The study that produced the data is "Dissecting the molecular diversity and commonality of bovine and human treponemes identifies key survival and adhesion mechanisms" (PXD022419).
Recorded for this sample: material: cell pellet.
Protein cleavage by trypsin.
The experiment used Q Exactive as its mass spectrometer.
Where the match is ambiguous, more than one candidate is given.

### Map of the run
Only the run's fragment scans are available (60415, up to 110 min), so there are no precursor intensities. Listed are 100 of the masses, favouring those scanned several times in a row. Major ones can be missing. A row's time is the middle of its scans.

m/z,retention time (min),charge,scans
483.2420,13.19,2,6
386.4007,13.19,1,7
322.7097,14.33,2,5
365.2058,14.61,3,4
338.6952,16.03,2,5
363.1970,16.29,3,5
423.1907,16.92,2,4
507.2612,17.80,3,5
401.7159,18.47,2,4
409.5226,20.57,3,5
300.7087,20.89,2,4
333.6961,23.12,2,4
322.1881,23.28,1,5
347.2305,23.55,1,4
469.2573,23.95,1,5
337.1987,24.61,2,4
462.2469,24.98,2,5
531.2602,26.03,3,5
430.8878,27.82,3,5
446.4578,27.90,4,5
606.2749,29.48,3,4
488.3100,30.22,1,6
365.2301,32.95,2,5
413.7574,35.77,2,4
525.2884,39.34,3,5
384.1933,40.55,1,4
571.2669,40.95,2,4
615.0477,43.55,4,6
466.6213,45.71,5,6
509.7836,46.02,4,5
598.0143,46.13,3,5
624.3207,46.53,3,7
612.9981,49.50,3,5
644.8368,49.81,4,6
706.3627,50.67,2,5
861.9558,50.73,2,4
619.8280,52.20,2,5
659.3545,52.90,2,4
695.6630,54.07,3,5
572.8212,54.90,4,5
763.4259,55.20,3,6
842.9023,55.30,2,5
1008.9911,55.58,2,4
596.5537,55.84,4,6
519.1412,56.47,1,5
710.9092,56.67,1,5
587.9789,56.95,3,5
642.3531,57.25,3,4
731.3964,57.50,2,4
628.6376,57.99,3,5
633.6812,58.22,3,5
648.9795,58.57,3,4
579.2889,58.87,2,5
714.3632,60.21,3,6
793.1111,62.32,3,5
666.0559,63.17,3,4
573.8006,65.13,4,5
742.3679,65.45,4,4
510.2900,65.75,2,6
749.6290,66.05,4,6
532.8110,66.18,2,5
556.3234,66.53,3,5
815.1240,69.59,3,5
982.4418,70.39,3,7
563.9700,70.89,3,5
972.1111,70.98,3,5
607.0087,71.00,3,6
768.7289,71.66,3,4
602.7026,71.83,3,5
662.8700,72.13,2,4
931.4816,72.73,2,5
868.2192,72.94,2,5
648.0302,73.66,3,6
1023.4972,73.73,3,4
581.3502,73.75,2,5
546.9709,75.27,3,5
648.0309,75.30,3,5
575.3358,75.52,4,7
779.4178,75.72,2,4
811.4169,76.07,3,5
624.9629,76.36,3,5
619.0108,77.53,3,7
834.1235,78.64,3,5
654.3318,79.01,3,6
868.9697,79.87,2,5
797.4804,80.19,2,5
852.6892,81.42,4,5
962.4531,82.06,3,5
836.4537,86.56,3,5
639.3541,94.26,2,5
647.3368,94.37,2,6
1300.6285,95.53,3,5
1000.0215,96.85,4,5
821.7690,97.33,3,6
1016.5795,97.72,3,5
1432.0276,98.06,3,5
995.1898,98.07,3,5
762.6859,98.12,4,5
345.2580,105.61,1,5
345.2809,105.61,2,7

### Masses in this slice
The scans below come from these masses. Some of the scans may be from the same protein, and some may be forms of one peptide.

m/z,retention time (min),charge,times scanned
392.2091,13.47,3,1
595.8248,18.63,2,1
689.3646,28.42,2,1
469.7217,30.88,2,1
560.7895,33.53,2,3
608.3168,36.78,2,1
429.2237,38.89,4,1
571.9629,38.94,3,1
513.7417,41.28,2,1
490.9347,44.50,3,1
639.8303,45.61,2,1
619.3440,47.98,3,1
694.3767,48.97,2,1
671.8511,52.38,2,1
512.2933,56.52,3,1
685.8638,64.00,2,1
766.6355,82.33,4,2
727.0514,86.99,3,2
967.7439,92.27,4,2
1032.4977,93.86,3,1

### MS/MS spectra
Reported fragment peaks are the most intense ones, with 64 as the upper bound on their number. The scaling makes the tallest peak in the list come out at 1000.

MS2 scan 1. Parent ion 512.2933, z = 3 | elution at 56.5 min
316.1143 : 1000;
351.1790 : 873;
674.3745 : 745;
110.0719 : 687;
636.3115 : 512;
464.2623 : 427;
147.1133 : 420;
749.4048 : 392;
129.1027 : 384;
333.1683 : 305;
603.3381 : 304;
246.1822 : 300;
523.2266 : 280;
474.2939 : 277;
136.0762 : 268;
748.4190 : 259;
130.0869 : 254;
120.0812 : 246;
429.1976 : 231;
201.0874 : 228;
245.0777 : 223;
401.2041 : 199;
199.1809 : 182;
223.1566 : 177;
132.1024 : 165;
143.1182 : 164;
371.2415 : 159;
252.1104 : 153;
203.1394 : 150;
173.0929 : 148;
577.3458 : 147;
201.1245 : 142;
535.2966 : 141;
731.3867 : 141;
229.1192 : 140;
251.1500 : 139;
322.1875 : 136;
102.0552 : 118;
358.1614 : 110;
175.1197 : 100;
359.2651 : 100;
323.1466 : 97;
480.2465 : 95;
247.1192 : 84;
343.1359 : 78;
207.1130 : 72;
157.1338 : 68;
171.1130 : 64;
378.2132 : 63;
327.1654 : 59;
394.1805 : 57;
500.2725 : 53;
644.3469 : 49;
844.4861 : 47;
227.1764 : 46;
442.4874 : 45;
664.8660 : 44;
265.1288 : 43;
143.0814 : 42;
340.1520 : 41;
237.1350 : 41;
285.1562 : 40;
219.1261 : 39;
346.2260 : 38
Peaks accounted for: 316.1143 is int. AED; 351.1790 is b3; 674.3745 is y6; 110.0719 is imm H; 464.2623 is b4; 147.1133 is y1; 129.1027 is y1-H2O; 333.1683 is b3-H2O; 603.3381 is y5; 246.1822 is y2; 474.2939 is y4; 748.4190 is b7; 130.0869 is y1-NH3; 429.1976 is int. LAED; 201.0874 is int. AE; 245.0777 is int. ED; 199.1809 is int. IL-CO; 223.1566 is int. HI-CO; 143.1182 is int. GL-CO; 173.0929 is int. AE-CO; 577.3458 is b5; 201.1245 is int. DL-CO; 731.3867 is b7-NH3; 229.1192 is int. DL; 251.1500 is int. HI; 102.0552 is imm E; 358.1614 is int. EDL; 359.2651 is y3; 171.1130 is int. GL; 844.4861 is y8; 227.1764 is int. IL; 340.1520 is int. EDL-H2O; 237.1350 is int. VH; 285.1562 is int. LNG
Sequences that fit:
1. NVHILNGLAEDLVK	very high
Source protein: Glucosamine-6-phosphate deaminase (nagB, A0A0B7GPS1, Treponema phagedenis)

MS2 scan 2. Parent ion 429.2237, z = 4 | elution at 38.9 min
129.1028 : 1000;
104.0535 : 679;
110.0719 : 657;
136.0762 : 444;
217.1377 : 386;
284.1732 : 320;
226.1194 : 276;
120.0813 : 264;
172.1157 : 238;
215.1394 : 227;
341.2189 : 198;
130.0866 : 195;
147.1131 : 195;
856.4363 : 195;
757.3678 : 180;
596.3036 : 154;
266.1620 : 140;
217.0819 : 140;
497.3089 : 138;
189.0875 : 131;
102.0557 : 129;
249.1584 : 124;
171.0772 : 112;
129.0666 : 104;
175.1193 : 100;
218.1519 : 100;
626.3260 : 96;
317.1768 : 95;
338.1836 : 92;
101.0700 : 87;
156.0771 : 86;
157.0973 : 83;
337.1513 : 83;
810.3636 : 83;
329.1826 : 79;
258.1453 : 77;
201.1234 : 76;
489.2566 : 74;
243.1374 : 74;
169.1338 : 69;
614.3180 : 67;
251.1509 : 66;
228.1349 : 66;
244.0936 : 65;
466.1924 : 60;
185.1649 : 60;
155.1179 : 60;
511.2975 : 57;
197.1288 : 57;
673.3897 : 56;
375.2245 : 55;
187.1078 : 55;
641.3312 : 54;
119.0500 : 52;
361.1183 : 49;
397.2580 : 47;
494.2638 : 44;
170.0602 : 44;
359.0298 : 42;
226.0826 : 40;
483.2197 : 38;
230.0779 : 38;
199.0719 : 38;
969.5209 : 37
Peaks accounted for: 129.1028 is y1-H2O; 104.0535 is imm M; 110.0719 is imm H; 217.1377 is a2; 284.1732 is y2; 130.0866 is y1-NH3; 147.1131 is y1; 856.4363 is y7; 757.3678 is y6; 266.1620 is y2-H2O; 102.0557 is imm E; 626.3260 is y5; 511.2975 is y4; 361.1183 is int. MDN; 397.2580 is y3; 969.5209 is y8
Sequences that fit:
1. MLEENKIVMDNLHK	very high
Source protein: HAMP domain protein (TPHV1_140040, A0A0B7GU88, Treponema phagedenis)

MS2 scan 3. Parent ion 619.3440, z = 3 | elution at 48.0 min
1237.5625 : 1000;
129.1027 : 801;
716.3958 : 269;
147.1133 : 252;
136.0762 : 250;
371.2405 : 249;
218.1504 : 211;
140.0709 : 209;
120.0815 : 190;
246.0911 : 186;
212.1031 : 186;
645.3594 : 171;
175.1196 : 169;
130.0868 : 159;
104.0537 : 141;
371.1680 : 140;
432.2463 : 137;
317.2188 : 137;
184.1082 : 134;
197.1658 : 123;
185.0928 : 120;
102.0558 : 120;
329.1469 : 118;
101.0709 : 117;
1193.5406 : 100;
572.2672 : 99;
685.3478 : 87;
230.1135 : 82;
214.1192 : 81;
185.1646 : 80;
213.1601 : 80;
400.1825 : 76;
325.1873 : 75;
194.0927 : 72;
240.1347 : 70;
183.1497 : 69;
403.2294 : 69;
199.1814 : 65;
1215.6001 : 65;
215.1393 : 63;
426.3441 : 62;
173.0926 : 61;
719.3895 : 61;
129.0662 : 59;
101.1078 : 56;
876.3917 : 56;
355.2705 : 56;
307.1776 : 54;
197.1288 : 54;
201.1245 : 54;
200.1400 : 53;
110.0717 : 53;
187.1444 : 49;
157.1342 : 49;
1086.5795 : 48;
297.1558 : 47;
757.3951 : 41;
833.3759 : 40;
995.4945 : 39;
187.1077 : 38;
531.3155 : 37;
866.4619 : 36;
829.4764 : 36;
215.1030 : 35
Peaks accounted for: 129.1027 is y1-H2O; 716.3958 is y7; 147.1133 is y1; 218.1504 is y2; 212.1031 is b2-H2O; 645.3594 is y6; 130.0868 is y1-NH3; 432.2463 is y4; 317.2188 is y3; 102.0558 is imm E; 329.1469 is int. NVD; 101.0709 is a1; 230.1135 is b2; 400.1825 is int. ANVD; 325.1873 is b3-H2O; 101.1078 is imm K; 201.1245 is y2-NH3; 200.1400 is y2-H2O; 1086.5795 is y11; 531.3155 is y5; 829.4764 is y8
Sequences that fit:
1. QTLLGKEGAELANVDVAK	very high
Source protein: HAMP domain protein (TPHV1_140040, A0A0B7GU88, Treponema phagedenis)

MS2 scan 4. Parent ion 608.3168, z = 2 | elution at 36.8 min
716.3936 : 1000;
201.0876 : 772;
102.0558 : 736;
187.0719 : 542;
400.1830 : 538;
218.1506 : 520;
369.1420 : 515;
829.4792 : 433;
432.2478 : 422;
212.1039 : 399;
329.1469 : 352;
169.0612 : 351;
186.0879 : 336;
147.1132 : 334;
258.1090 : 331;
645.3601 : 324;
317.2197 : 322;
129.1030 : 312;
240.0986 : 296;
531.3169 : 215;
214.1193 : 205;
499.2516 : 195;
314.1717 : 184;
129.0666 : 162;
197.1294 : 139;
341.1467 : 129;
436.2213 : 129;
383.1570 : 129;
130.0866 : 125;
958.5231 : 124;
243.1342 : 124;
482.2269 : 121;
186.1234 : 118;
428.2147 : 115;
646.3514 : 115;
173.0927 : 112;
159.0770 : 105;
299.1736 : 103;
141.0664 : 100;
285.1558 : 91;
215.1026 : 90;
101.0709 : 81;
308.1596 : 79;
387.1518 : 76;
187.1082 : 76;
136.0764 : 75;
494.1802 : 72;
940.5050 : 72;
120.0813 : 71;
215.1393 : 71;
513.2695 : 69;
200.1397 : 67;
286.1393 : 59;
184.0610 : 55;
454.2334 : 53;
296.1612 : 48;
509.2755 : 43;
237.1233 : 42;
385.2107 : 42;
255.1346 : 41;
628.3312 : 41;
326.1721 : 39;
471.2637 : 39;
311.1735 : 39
Against scan 3, this peptide measures about 640.39 Da lighter. Shared peaks include scan 3's y1, y2, y3, y4, y5, y6, y7 and y8.
Peaks accounted for: 716.3936 is y7; 201.0876 is int. AE; 102.0558 is a1; 187.0719 is b2; 400.1830 is int. ANVD; 218.1506 is y2; 369.1420 is b4-H2O; 829.4792 is y8; 432.2478 is y4; 329.1469 is int. NVD; 169.0612 is b2-H2O; 186.0879 is int. AN; 147.1132 is y1; 258.1090 is b3; 645.3601 is y6; 317.2197 is y3; 129.1030 is y1-H2O; 240.0986 is b3-H2O; 531.3169 is y5; 214.1193 is int. NV; 314.1717 is int. AEL; 129.0666 is int. GA; 130.0866 is y1-NH3; 958.5231 is y9; 243.1342 is int. EL; 482.2269 is b5-H2O; 186.1234 is int. NV-CO; 428.2147 is int. ELAN; 173.0927 is int. AE-CO; 159.0770 is a2; 299.1736 is int. LAN; 285.1558 is int. ANV; 215.1026 is int. VD; 101.0709 is int. GA-CO; 387.1518 is b4; 187.1082 is int. VD-CO; 940.5050 is y9-H2O; 215.1393 is int. EL-CO; 200.1397 is y2-H2O; 286.1393 is int. DVA; 296.1612 is int. AEL-H2O; 385.2107 is int. AELA; 628.3312 is y6-NH3
Sequences that fit:
1. EGAELANVDVAK	very high
Source protein: HAMP domain protein (TPHV1_140040, A0A0B7GU88, Treponema phagedenis)

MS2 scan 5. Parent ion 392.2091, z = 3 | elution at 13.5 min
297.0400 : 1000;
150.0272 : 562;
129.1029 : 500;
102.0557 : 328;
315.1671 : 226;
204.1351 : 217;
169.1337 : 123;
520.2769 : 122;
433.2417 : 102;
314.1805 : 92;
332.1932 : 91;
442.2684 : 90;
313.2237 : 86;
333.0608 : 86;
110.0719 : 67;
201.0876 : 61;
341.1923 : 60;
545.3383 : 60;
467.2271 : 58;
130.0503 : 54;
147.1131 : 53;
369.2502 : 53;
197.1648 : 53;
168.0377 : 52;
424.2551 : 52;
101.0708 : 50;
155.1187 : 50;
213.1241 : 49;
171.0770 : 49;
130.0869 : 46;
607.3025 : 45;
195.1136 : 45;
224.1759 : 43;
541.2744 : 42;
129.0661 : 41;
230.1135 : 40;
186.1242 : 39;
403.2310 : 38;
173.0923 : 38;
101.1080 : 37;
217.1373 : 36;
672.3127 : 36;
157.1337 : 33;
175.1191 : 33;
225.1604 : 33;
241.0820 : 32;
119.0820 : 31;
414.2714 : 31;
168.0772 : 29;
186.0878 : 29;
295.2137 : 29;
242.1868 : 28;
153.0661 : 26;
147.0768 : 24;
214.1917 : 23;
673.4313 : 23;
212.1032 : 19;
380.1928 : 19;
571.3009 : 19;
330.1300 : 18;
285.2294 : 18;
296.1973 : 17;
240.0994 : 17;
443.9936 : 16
Peaks accounted for: 129.1029 is y1-H2O; 102.0557 is imm E; 315.1671 is y3-NH3; 204.1351 is y2; 314.1805 is y3-H2O; 332.1932 is y3; 442.2684 is b4; 313.2237 is b3; 147.1131 is y1; 424.2551 is b4-H2O; 101.0708 is imm Q; 213.1241 is b4-NH3^2; 130.0869 is y1-NH3; 224.1759 is b2-H2O; 186.1242 is y2-H2O; 403.2310 is y4; 101.1080 is a1; 225.1604 is b2-NH3; 414.2714 is a4; 295.2137 is b3-H2O; 242.1868 is b2; 214.1917 is a2; 330.1300 is int. AEE; 285.2294 is a3; 296.1973 is b3-NH3
Sequences that fit:
1. KLAEESNAQGK	very high
Source protein: HAMP domain protein (TPHV1_140040, A0A0B7GU88, Treponema phagedenis)

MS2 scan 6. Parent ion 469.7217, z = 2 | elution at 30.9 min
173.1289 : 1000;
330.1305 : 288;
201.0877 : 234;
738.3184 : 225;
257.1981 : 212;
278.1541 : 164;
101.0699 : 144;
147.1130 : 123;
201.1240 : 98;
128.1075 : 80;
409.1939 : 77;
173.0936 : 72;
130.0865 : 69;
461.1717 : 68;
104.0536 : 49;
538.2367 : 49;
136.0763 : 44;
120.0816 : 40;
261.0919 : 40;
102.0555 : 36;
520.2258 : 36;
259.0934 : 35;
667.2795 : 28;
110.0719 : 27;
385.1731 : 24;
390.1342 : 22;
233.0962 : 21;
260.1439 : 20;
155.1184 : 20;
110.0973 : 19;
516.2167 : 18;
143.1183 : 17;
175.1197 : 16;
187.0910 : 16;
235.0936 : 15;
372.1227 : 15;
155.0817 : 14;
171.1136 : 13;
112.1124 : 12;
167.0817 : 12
Peaks accounted for: 173.1289 is a2; 330.1305 is int. AEE; 201.0877 is int. AE; 738.3184 is y6; 278.1541 is y2; 147.1130 is y1; 201.1240 is b2; 409.1939 is y3; 173.0936 is int. AE-CO; 130.0865 is y1-NH3; 461.1717 is int. AEEM; 104.0536 is imm M; 538.2367 is y4; 261.0919 is int. EM; 102.0555 is imm E; 520.2258 is y4-H2O; 259.0934 is int. EE; 667.2795 is y5; 390.1342 is int. EEM; 233.0962 is int. EM-CO; 260.1439 is y2-H2O; 143.1183 is int. VA-CO; 372.1227 is int. EEM-H2O; 171.1136 is int. VA
Sequences that fit:
1. TVAEEMMK	very high
Source protein: HAMP domain protein (TPHV1_140040, A0A0B7GU88, Treponema phagedenis)

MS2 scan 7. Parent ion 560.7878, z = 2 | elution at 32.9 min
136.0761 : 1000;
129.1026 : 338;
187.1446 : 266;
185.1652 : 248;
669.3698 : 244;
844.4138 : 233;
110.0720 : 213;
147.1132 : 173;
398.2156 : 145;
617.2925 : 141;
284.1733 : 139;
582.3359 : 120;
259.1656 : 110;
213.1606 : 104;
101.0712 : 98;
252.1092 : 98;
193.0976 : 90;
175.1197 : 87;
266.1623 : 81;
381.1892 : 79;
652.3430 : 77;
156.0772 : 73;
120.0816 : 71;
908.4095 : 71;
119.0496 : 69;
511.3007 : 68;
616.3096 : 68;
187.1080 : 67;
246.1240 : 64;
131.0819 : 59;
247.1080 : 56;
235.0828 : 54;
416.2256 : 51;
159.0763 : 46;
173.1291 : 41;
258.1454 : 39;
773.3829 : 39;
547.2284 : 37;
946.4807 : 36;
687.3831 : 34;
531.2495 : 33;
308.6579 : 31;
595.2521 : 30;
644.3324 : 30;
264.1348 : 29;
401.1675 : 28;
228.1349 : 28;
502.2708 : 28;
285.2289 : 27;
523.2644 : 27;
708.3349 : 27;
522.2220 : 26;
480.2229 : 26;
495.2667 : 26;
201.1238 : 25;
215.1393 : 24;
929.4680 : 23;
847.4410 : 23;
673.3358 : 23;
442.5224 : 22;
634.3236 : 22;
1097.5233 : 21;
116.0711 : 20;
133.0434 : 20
Peaks accounted for: 185.1652 is a2; 844.4138 is y8-CH4SO; 213.1606 is b2; 175.1197 is y1; 908.4095 is y8; 416.2256 is y4-CH4SO; 773.3829 is y7-CH4SO; 531.2495 is y5-CH4SO; 595.2521 is y5; 708.3349 is y6; 480.2229 is y4
Sequences that fit:
1. LVAEIDSAM(+15.99)R	high
Source protein: HAMP domain protein (TPHV1_140040, A0A0B7GU88, Treponema phagedenis)
Further peaks fit a co-eluting peptide: QYKVDVGGYSAINHK (3+, m/z 560.29): 147.1132 is y1; 284.1733 is y2; 398.2156 is y3; 511.3007 is y4; 582.3359 is y5; 634.3236 is b5; 669.3698 is y6; 946.4807 is y9; 1097.5233 is b10

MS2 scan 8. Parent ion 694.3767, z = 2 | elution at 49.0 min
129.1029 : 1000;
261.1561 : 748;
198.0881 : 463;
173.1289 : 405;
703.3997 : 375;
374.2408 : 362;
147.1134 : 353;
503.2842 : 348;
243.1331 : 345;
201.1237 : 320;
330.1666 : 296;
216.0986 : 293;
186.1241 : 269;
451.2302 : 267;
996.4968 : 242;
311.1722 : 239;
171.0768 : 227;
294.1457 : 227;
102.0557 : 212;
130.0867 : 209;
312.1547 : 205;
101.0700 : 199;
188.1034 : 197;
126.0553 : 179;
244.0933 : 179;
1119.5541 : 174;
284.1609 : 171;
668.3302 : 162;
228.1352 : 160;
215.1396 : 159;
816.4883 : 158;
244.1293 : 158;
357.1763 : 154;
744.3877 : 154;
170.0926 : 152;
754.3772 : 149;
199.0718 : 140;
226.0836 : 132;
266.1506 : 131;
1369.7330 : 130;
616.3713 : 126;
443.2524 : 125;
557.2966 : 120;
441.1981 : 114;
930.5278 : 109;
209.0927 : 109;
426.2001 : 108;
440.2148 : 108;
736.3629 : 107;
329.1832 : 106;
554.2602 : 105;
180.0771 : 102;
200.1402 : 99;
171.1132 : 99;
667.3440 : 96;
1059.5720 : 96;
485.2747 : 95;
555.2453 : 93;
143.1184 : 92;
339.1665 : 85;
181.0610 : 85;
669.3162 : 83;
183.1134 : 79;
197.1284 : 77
Peaks accounted for: 129.1029 is y1-H2O; 261.1561 is y2; 198.0881 is b2-H2O; 173.1289 is int. SI-CO; 703.3997 is y6; 374.2408 is y3; 147.1134 is y1; 503.2842 is y4; 243.1331 is int. IE; 201.1237 is int. SI; 330.1666 is int. SIE; 216.0986 is b2; 996.4968 is b9-H2O; 311.1722 is b3-H2O; 102.0557 is imm E; 130.0867 is y1-NH3; 312.1547 is b3-NH3; 101.0700 is a1; 188.1034 is a2; 244.0933 is int. EN; 668.3302 is b6-NH3; 228.1352 is int. NL; 215.1396 is int. IE-CO; 816.4883 is y7; 244.1293 is y2-NH3; 357.1763 is int. IEN; 754.3772 is b7-H2O; 199.0718 is b2-NH3; 226.0836 is int. EN-H2O; 616.3713 is y5; 443.2524 is int. LSIE; 441.1981 is b4-NH3; 930.5278 is y8; 440.2148 is b4-H2O; 329.1832 is b3; 554.2602 is b5-H2O; 200.1402 is int. NL-CO; 667.3440 is b6-H2O; 1059.5720 is y9; 485.2747 is y4-H2O; 555.2453 is b5-NH3; 339.1665 is int. IEN-H2O; 183.1134 is int. SI-H2O
Sequences that fit:
1. QSIENLSIEINK	very high
Source protein: HAMP domain protein (TPHV1_140040, A0A0B7GU88, Treponema phagedenis)

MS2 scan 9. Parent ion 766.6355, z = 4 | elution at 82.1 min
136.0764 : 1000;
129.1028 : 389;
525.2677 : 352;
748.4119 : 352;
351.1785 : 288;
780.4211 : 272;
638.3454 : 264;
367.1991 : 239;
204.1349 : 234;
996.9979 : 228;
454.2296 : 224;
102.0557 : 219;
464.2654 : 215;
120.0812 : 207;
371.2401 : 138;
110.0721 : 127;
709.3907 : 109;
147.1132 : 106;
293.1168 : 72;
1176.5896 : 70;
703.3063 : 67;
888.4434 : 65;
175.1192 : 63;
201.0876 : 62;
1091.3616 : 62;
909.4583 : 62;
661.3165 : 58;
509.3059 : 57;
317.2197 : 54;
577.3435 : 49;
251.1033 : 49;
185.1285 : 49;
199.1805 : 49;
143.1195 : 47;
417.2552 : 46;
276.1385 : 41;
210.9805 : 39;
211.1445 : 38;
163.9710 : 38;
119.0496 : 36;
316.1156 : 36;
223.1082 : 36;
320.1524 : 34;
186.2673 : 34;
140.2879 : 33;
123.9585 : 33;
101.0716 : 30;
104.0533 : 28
Compared with scan 1, the neutral mass is about 1528.65 Da heavier. Shared peaks include that scan's b3, b4, b5, b7 and y1.
Peaks accounted for: 136.0764 is imm Y; 129.1028 is y1-H2O; 525.2677 is y5; 748.4119 is b7; 351.1785 is b3; 780.4211 is y8; 638.3454 is y6; 367.1991 is y3; 204.1349 is y2; 454.2296 is y4; 102.0557 is imm E; 464.2654 is b4; 110.0721 is imm H; 709.3907 is y7; 147.1132 is y1; 1176.5896 is b11; 201.0876 is int. AE; 909.4583 is y9; 577.3435 is b5; 251.1033 is int. SY; 185.1285 is int. LA; 316.1156 is int. AED; 223.1082 is int. SY-CO
Sequences that fit:
1. NVHILNGLAEDLVKEC(+57.02)ADYEAAIASYGK	very high
Source protein: Glucosamine-6-phosphate deaminase (nagB, A0A0B7GPS1, Treponema phagedenis)

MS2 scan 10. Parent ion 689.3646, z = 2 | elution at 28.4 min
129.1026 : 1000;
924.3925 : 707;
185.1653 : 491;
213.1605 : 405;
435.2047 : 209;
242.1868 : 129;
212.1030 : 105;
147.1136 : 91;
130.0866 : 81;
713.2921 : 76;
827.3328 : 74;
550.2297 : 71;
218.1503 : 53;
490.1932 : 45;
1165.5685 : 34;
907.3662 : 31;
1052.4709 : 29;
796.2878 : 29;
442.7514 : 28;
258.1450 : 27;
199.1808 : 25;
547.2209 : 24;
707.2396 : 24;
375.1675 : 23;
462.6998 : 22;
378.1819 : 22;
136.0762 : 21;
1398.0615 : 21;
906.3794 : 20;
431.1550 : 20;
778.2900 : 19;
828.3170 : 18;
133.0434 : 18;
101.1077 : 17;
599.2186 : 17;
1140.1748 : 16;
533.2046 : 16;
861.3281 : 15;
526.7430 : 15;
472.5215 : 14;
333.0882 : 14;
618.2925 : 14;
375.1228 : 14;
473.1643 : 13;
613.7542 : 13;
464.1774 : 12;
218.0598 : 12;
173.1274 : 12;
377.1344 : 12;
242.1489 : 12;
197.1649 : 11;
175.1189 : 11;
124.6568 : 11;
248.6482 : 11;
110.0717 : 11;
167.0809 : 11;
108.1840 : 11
Peaks accounted for: 129.1026 is y1-H2O; 924.3925 is y8; 185.1653 is a2; 213.1605 is b2; 435.2047 is y4; 242.1868 is int. IK; 212.1030 is int. PN; 147.1136 is y1; 130.0866 is y1-NH3; 713.2921 is y6; 827.3328 is y7; 550.2297 is y5; 218.1503 is y2; 490.1932 is int. PNYD; 1165.5685 is y10; 907.3662 is y8-NH3; 1052.4709 is y9; 375.1675 is int. PNY; 462.6998 is y8^2; 378.1819 is y3; 136.0762 is imm Y; 906.3794 is y8-H2O; 133.0434 is imm C(cam); 101.1077 is imm K; 533.2046 is y5-NH3; 526.7430 is y9^2; 333.0882 is int. DGC(+57.02); 218.0598 is int. GC(+57.02)
Sequences that fit:
1. VIIKPNYDGC(+57.02)AK	very high
Source protein: Glucosamine-6-phosphate deaminase (nagB, A0A0B7GPS1, Treponema phagedenis)

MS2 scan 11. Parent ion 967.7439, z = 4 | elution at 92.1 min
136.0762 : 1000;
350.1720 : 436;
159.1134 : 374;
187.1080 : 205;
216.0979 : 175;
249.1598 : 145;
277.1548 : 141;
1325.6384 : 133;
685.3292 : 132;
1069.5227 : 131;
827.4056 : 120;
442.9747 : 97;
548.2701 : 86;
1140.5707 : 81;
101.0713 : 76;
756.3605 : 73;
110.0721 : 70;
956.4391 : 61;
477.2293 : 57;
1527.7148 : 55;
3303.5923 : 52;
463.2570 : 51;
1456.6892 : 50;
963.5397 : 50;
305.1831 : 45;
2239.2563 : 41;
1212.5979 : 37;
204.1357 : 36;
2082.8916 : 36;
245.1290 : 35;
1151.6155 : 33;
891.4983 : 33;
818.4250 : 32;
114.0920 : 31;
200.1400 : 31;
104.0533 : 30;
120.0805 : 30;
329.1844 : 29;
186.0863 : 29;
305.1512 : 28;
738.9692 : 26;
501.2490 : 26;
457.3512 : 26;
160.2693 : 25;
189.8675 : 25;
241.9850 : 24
Peaks accounted for: 136.0762 is imm Y; 350.1720 is b3; 159.1134 is a2; 187.1080 is b2; 216.0979 is int. SQ; 249.1598 is int. YL-CO; 277.1548 is int. YL; 1325.6384 is y14; 685.3292 is y7; 1069.5227 is y11; 827.4056 is y9; 548.2701 is y6; 1140.5707 is y12; 101.0713 is imm Q; 756.3605 is y8; 110.0721 is imm H; 956.4391 is y10; 477.2293 is y5; 1527.7148 is y16; 463.2570 is b4; 1456.6892 is y15; 305.1831 is y3; 204.1357 is y2; 104.0533 is imm M; 329.1844 is int. SQI; 186.0863 is int. NA
Sequences that fit:
1. SVYLMEASQIIQHIASQTNLLAMNAAIEAAHAGDTGK	high
Source protein: HAMP domain protein (TPHV1_140040, A0A0B7GU88, Treponema phagedenis)

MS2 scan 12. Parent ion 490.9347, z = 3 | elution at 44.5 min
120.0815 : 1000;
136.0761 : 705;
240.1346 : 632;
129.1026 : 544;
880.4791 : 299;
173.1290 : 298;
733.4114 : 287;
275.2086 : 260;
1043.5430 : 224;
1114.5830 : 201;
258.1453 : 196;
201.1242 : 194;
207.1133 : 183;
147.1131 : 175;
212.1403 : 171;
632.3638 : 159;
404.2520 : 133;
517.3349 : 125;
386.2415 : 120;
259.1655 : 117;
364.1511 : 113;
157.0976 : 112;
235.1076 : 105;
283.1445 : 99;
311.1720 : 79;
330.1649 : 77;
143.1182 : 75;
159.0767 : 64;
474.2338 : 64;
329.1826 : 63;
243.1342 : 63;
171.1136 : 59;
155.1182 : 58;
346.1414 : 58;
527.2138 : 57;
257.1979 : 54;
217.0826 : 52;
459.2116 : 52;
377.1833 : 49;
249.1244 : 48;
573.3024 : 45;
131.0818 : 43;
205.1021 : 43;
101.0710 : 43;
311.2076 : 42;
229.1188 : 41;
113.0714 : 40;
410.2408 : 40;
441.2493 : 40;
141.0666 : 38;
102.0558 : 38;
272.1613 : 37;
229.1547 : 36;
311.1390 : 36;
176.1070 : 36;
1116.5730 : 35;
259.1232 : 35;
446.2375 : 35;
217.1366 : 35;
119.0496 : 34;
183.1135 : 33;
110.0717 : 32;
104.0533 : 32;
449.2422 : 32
Peaks accounted for: 120.0815 is imm F; 136.0761 is imm Y; 240.1346 is b3-H2O; 129.1026 is a2; 880.4791 is y7; 173.1290 is int. TV-CO; 733.4114 is y6; 275.2086 is y2; 1043.5430 is y8; 1114.5830 is y9; 258.1453 is b3; 201.1242 is int. TV; 207.1133 is int. AY-CO; 147.1131 is y1; 632.3638 is y5; 404.2520 is y3; 517.3349 is y4; 386.2415 is y3-H2O; 364.1511 is int. FTD; 157.0976 is b2; 235.1076 is int. AY; 283.1445 is int. YF-CO; 330.1649 is int. TDI; 143.1182 is int. VA-CO; 159.0767 is int. GT; 329.1826 is int. GTVA; 243.1342 is int. IE; 171.1136 is int. VA; 346.1414 is int. FTD-H2O; 527.2138 is int. YFTD; 257.1979 is y2-H2O; 217.0826 is int. TD; 459.2116 is int. TDIE; 249.1244 is int. FT; 573.3024 is b6-H2O; 131.0818 is int. GT-CO; 229.1188 is int. DI; 410.2408 is b5-H2O; 141.0666 is int. GT-H2O; 102.0558 is imm E; 272.1613 is int. TVA; 311.1390 is int. YF; 183.1135 is int. TV-H2O
Sequences that fit:
1. VGTVAYFTDIEKK	very high
Source protein: Glucosamine-6-phosphate deaminase (nagB, A0A0B7GPS1, Treponema phagedenis)

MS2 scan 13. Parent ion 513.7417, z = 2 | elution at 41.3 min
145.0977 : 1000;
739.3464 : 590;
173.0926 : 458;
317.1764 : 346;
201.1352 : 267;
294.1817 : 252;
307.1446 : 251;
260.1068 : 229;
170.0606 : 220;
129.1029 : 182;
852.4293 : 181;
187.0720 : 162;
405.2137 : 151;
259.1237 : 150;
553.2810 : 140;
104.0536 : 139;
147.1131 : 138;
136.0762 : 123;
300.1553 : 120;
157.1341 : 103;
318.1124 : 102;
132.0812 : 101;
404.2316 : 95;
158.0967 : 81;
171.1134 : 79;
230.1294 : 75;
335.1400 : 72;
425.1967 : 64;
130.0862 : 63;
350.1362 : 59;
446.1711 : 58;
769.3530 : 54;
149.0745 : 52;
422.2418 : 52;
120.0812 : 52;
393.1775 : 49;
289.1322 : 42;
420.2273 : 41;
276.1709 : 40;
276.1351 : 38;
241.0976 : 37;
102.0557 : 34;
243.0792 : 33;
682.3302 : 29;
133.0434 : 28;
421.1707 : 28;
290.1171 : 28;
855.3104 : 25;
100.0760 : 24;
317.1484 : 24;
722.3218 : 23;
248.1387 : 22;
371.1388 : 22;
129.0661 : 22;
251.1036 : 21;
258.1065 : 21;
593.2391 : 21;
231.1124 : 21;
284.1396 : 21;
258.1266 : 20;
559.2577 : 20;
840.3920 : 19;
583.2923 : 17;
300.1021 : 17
Peaks accounted for: 307.1446 is y2; 129.1029 is y1-H2O; 147.1131 is y1; 136.0762 is imm Y; 230.1294 is a2; 130.0862 is y1-NH3; 769.3530 is y6; 289.1322 is y2-H2O; 420.2273 is y3; 133.0434 is imm C(cam); 290.1171 is y2-NH3; 258.1266 is b2; 840.3920 is y7; 583.2923 is y4
Sequences that fit:
1. WAADYIC(+57.02)K	high
Source protein: Glucosamine-6-phosphate deaminase (nagB, A0A0B7GPS1, Treponema phagedenis)
Further peaks fit a co-eluting peptide: TAIGEMQFK (2+, m/z 512.76): 173.0926 is b2; 294.1817 is y2; 422.2418 is y3; 553.2810 is y4; 739.3464 is y6; 852.4293 is y7

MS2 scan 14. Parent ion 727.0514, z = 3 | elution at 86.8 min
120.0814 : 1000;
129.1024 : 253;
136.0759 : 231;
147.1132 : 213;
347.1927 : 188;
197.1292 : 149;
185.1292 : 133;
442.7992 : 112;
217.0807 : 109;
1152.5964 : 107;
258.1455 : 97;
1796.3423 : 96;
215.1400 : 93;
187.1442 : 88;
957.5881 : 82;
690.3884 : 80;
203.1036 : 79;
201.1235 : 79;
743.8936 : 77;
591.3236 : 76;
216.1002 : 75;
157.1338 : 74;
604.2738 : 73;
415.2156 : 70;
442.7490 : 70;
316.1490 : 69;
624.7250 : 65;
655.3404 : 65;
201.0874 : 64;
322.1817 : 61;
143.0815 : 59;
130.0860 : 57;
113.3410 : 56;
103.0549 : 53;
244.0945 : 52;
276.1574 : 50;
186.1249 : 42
Peaks accounted for: 120.0814 is imm F; 129.1024 is y1-H2O; 147.1132 is y1; 347.1927 is y3; 197.1292 is b2-H2O; 185.1292 is int. LA; 217.0807 is int. SE; 1152.5964 is y10; 258.1455 is y2-H2O; 215.1400 is b2; 187.1442 is a2; 690.3884 is y6; 201.1235 is int. IS; 591.3236 is y5; 216.1002 is int. SGA; 157.1338 is int. LA-CO; 316.1490 is int. SEV; 201.0874 is int. AE; 143.0815 is int. AA; 130.0860 is y1-NH3; 244.0945 is int. EN; 276.1574 is y2
Sequences that fit:
1. LTISGAAAENVFSEVVMLAEK	high
Source protein: HAMP domain protein (TPHV1_140040, A0A0B7GU88, Treponema phagedenis)

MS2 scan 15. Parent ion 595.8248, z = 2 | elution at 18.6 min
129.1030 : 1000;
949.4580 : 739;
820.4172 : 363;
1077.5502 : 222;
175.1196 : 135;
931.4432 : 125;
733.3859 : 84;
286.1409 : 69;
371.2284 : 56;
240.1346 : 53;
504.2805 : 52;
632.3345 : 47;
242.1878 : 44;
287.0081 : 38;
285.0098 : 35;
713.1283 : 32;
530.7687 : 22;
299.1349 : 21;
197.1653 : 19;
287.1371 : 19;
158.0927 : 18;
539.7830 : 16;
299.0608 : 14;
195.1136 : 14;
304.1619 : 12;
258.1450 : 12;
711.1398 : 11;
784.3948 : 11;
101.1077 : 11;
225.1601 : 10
Peaks accounted for: 949.4580 is y8; 820.4172 is y7; 1077.5502 is y9; 175.1196 is y1; 931.4432 is y8-H2O; 733.3859 is y6; 371.2284 is b3; 240.1346 is int. KE-H2O; 504.2805 is y4; 632.3345 is y5; 242.1878 is b2; 530.7687 is y9-NH3^2; 287.1371 is y2-NH3; 158.0927 is y1-NH3; 304.1619 is y2; 258.1450 is int. KE; 101.1077 is imm K; 225.1601 is b2-NH3
Sequences that fit:
1. IKESTQSIER	very high
Source protein: HAMP domain protein (TPHV1_140040, A0A0B7GU88, Treponema phagedenis)

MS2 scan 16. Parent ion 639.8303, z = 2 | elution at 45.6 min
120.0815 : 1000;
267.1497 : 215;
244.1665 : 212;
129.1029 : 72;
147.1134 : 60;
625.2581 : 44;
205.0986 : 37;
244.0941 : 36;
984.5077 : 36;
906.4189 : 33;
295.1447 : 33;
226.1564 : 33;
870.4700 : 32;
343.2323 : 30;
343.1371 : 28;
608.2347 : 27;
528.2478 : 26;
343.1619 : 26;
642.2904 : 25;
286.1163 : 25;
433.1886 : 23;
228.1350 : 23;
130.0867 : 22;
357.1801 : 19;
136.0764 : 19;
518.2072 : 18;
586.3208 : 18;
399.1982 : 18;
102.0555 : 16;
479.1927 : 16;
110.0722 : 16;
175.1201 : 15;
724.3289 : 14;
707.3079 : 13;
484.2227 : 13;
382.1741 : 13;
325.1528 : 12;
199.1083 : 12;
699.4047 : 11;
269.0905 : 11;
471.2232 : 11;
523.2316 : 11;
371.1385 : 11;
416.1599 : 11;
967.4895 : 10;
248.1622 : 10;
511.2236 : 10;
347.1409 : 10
Peaks accounted for: 120.0815 is imm F; 267.1497 is a2; 244.1665 is y2; 129.1029 is y1-H2O; 147.1134 is y1; 244.0941 is int. NE; 984.5077 is y9; 295.1447 is b2; 226.1564 is y2-H2O; 870.4700 is y8; 343.2323 is y3; 343.1619 is int. NEV; 286.1163 is int. NGN; 228.1350 is int. NL; 130.0867 is y1-NH3; 357.1801 is int. LNE; 586.3208 is y5; 399.1982 is int. NGNL; 102.0555 is imm E; 325.1528 is int. NEV-H2O; 699.4047 is y6; 471.2232 is int. NLNE; 967.4895 is y9-NH3
Sequences that fit:
1. FFNGNLNEVPK	very high
Source protein: Glucosamine-6-phosphate deaminase (nagB, A0A0B7GPS1, Treponema phagedenis)

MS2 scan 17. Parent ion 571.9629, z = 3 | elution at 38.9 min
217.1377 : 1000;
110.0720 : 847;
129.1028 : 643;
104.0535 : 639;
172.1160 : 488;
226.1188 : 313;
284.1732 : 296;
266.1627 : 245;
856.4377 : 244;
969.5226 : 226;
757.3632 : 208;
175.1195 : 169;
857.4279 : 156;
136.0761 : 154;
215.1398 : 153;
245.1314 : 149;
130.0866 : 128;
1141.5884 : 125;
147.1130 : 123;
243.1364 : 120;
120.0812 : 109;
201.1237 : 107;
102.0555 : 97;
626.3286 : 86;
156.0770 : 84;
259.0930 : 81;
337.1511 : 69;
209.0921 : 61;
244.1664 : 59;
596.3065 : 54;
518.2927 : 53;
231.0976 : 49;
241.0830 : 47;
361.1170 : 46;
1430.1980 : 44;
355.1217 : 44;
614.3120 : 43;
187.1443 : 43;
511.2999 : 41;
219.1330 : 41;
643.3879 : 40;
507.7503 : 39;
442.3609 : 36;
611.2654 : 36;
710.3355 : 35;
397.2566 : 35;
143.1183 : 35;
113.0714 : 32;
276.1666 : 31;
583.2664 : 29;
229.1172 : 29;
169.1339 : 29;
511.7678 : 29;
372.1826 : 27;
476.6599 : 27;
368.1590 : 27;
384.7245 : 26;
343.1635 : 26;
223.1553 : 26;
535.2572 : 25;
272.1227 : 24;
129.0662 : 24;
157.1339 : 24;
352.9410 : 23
The same neutral mass as scan 2, at another charge and at about the same time. Shared peaks include that scan's y1, y2, y3, y4, y5, y6, y7 and y8.
Peaks accounted for: 217.1377 is a2; 110.0720 is imm H; 129.1028 is y1-H2O; 104.0535 is imm M; 284.1732 is y2; 266.1627 is y2-H2O; 856.4377 is y7; 969.5226 is y8; 757.3632 is y6; 215.1398 is int. LE-CO; 245.1314 is b2; 130.0866 is y1-NH3; 147.1130 is y1; 243.1364 is int. LE; 102.0555 is imm E; 626.3286 is y5; 259.0930 is int. EE; 231.0976 is int. EE-CO; 241.0830 is int. EE-H2O; 361.1170 is int. MDN; 511.2999 is y4; 397.2566 is y3; 343.1635 is int. DNL
Sequences that fit:
1. MLEENKIVMDNLHK	very high
Source protein: HAMP domain protein (TPHV1_140040, A0A0B7GU88, Treponema phagedenis)

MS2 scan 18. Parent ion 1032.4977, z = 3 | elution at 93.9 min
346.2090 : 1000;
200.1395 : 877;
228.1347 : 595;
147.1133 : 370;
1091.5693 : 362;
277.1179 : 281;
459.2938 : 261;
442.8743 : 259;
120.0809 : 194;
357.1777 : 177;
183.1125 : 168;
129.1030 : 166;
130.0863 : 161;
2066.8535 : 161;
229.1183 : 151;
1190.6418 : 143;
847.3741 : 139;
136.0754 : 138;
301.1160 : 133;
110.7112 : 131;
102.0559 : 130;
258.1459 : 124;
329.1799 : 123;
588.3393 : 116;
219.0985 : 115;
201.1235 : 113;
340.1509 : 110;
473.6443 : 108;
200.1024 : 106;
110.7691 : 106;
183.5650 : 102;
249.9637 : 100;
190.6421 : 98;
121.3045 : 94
Peaks accounted for: 346.2090 is y3; 200.1395 is a2; 228.1347 is b2; 147.1133 is y1; 1091.5693 is y9; 277.1179 is int. FE; 459.2938 is y4; 120.0809 is imm F; 357.1777 is int. QID; 129.1030 is y1-H2O; 130.0863 is y1-NH3; 229.1183 is int. ID; 1190.6418 is y10; 102.0559 is imm E; 258.1459 is y2-NH3; 329.1799 is b3; 588.3393 is y5; 201.1235 is int. ID-CO; 200.1024 is int. AQ
Sequences that fit:
1. NITGSMNEMASGAVQIDN(+0.98)AVQEVFEIAQK	low
2. NITGSMNEMASGAVQ(+0.98)IDNAVQEVFEIAQK	very low
3. NITGSMN(+0.98)EMASGAVQIDNAVQEVFEIAQK	very low
Source protein: HAMP domain protein (TPHV1_140040, A0A0B7GU88, Treponema phagedenis)

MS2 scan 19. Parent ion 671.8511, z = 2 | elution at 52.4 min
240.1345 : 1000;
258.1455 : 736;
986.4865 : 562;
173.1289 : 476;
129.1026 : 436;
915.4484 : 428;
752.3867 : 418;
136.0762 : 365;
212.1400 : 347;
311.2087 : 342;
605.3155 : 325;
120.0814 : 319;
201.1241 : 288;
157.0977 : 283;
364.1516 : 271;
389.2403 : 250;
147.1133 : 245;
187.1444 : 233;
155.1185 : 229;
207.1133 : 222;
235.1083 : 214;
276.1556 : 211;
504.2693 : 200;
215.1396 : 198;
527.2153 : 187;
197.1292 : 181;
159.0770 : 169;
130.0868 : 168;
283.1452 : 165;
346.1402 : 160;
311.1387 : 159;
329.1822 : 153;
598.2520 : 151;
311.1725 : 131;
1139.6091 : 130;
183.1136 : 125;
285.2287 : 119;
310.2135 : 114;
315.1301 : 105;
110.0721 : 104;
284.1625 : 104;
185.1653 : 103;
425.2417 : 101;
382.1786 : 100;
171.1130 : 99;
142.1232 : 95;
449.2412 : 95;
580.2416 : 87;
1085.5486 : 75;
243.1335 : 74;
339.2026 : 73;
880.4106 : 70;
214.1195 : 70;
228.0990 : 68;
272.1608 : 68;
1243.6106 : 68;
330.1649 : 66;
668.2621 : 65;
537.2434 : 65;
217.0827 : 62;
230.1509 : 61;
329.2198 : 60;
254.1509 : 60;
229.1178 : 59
Compared with scan 12, this peptide measures about 128.09 Da lighter. Shared peaks include scan 12's b2, b3 and y1. Moved by the same mass: that scan's y3 to 276.1556 (y2 here), y4 to 389.2403 (y3 here), y5 to 504.2693 (y4 here), y6 to 605.3155 (y5 here), y7 to 752.3867 (y6 here).
Peaks accounted for: 240.1345 is b3-H2O; 258.1455 is b3; 986.4865 is y8; 173.1289 is int. TV-CO; 129.1026 is a2; 915.4484 is y7; 752.3867 is y6; 136.0762 is imm Y; 605.3155 is y5; 120.0814 is imm F; 201.1241 is int. TV; 157.0977 is b2; 364.1516 is int. FTD; 389.2403 is y3; 147.1133 is y1; 207.1133 is int. AY-CO; 235.1083 is int. AY; 276.1556 is y2; 504.2693 is y4; 215.1396 is int. IE-CO; 527.2153 is int. YFTD; 159.0770 is int. GT; 130.0868 is y1-NH3; 283.1452 is int. YF-CO; 346.1402 is int. FTD-H2O; 311.1387 is int. YF; 329.1822 is int. GTVA; 183.1136 is int. TV-H2O; 382.1786 is int. AYF; 171.1130 is int. VA; 1085.5486 is y9; 243.1335 is int. IE; 339.2026 is b4-H2O; 272.1608 is int. TVA; 330.1649 is int. TDI; 217.0827 is int. TD; 230.1509 is a3; 254.1509 is int. TVA-H2O; 229.1178 is int. DI
Sequences that fit:
1. VGTVAYFTDIEK	very high
Source protein: Glucosamine-6-phosphate deaminase (nagB, A0A0B7GPS1, Treponema phagedenis)

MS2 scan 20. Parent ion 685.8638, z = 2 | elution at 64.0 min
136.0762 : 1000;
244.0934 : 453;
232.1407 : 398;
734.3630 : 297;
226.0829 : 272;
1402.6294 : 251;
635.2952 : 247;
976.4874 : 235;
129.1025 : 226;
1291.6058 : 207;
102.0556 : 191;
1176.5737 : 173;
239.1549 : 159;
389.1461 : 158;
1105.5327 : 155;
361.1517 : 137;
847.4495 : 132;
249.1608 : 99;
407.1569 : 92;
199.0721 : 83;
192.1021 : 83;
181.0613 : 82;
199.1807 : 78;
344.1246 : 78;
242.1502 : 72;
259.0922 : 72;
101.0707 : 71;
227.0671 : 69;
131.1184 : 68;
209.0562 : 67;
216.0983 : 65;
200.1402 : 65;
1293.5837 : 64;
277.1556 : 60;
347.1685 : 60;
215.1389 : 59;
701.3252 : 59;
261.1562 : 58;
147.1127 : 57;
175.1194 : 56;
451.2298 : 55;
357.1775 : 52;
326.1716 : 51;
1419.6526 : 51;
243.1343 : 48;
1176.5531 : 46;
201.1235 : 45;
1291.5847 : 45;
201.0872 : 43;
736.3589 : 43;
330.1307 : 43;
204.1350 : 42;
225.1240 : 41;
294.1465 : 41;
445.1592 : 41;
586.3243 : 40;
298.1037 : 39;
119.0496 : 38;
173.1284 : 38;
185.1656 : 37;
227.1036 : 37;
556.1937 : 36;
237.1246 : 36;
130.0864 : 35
Against scan 8, the neutral mass is about 17.03 Da lighter. Recurring here: that scan's y1 and y2. Shifted by that mass: that scan's b2 to 199.0721.
Peaks accounted for: 129.1025 is y1-H2O; 102.0556 is imm E; 199.0721 is b2; 181.0613 is b2-H2O; 101.0707 is imm Q; 261.1562 is y2; 147.1127 is y1; 294.1465 is b3-H2O; 130.0864 is y1-NH3
Sequences that fit:
1. (-17.03)-QSIENLSIEINK	high
Source protein: HAMP domain protein (TPHV1_140040, A0A0B7GU88, Treponema phagedenis)

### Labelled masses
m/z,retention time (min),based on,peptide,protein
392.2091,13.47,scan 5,KLAEESNAQGK,HAMP domain protein (A0A0B7GU88)
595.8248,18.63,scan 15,IKESTQSIER,HAMP domain protein (A0A0B7GU88)
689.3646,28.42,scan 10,VIIKPNYDGC(+57.02)AK,nagB
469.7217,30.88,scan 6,TVAEEMMK,HAMP domain protein (A0A0B7GU88)
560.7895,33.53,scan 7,LVAEIDSAM(+15.99)R,HAMP domain protein (A0A0B7GU88)
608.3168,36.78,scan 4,EGAELANVDVAK,HAMP domain protein (A0A0B7GU88)
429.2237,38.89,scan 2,MLEENKIVMDNLHK,HAMP domain protein (A0A0B7GU88)
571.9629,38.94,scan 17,MLEENKIVMDNLHK,HAMP domain protein (A0A0B7GU88)
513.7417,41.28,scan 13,WAADYIC(+57.02)K,nagB
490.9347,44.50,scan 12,VGTVAYFTDIEKK,nagB
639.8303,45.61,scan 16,FFNGNLNEVPK,nagB
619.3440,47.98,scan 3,QTLLGKEGAELANVDVAK,HAMP domain protein (A0A0B7GU88)
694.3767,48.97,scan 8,QSIENLSIEINK,HAMP domain protein (A0A0B7GU88)
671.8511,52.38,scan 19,VGTVAYFTDIEK,nagB
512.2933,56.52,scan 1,NVHILNGLAEDLVK,nagB
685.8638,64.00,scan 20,(-17.03)-QSIENLSIEINK,HAMP domain protein (A0A0B7GU88)
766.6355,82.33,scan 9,NVHILNGLAEDLVKEC(+57.02)ADYEAAIASYGK,nagB
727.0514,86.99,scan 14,LTISGAAAENVFSEVVMLAEK,HAMP domain protein (A0A0B7GU88)
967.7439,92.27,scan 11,SVYLMEASQIIQHIASQTNLLAMNAAIEAAHAGDTGK,HAMP domain protein (A0A0B7GU88)
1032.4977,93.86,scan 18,NITGSMNEMASGAVQIDN(+0.98)AVQEVFEIAQK (uncertain),HAMP domain protein (A0A0B7GU88)

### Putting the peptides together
- Scans 1, 9, 10, 12, 13, 16 and 19: 7 peptides of Glucosamine-6-phosphate deaminase (nagB, A0A0B7GPS1, Treponema phagedenis). These scans cover residues 3-22, 103-130, 173-183 and 249-261 of its 264 residues.
- Scans 2, 3, 4, 5, 6, 7, 8, 11, 14, 15, 17, 18 and 20: 11 peptides of HAMP domain protein (TPHV1_140040, A0A0B7GU88, Treponema phagedenis). These scans cover residues 387-418, 423-459, 470-480, 486-516, 520-529, 565-572, 579-607 and 610-621 of its 624 residues.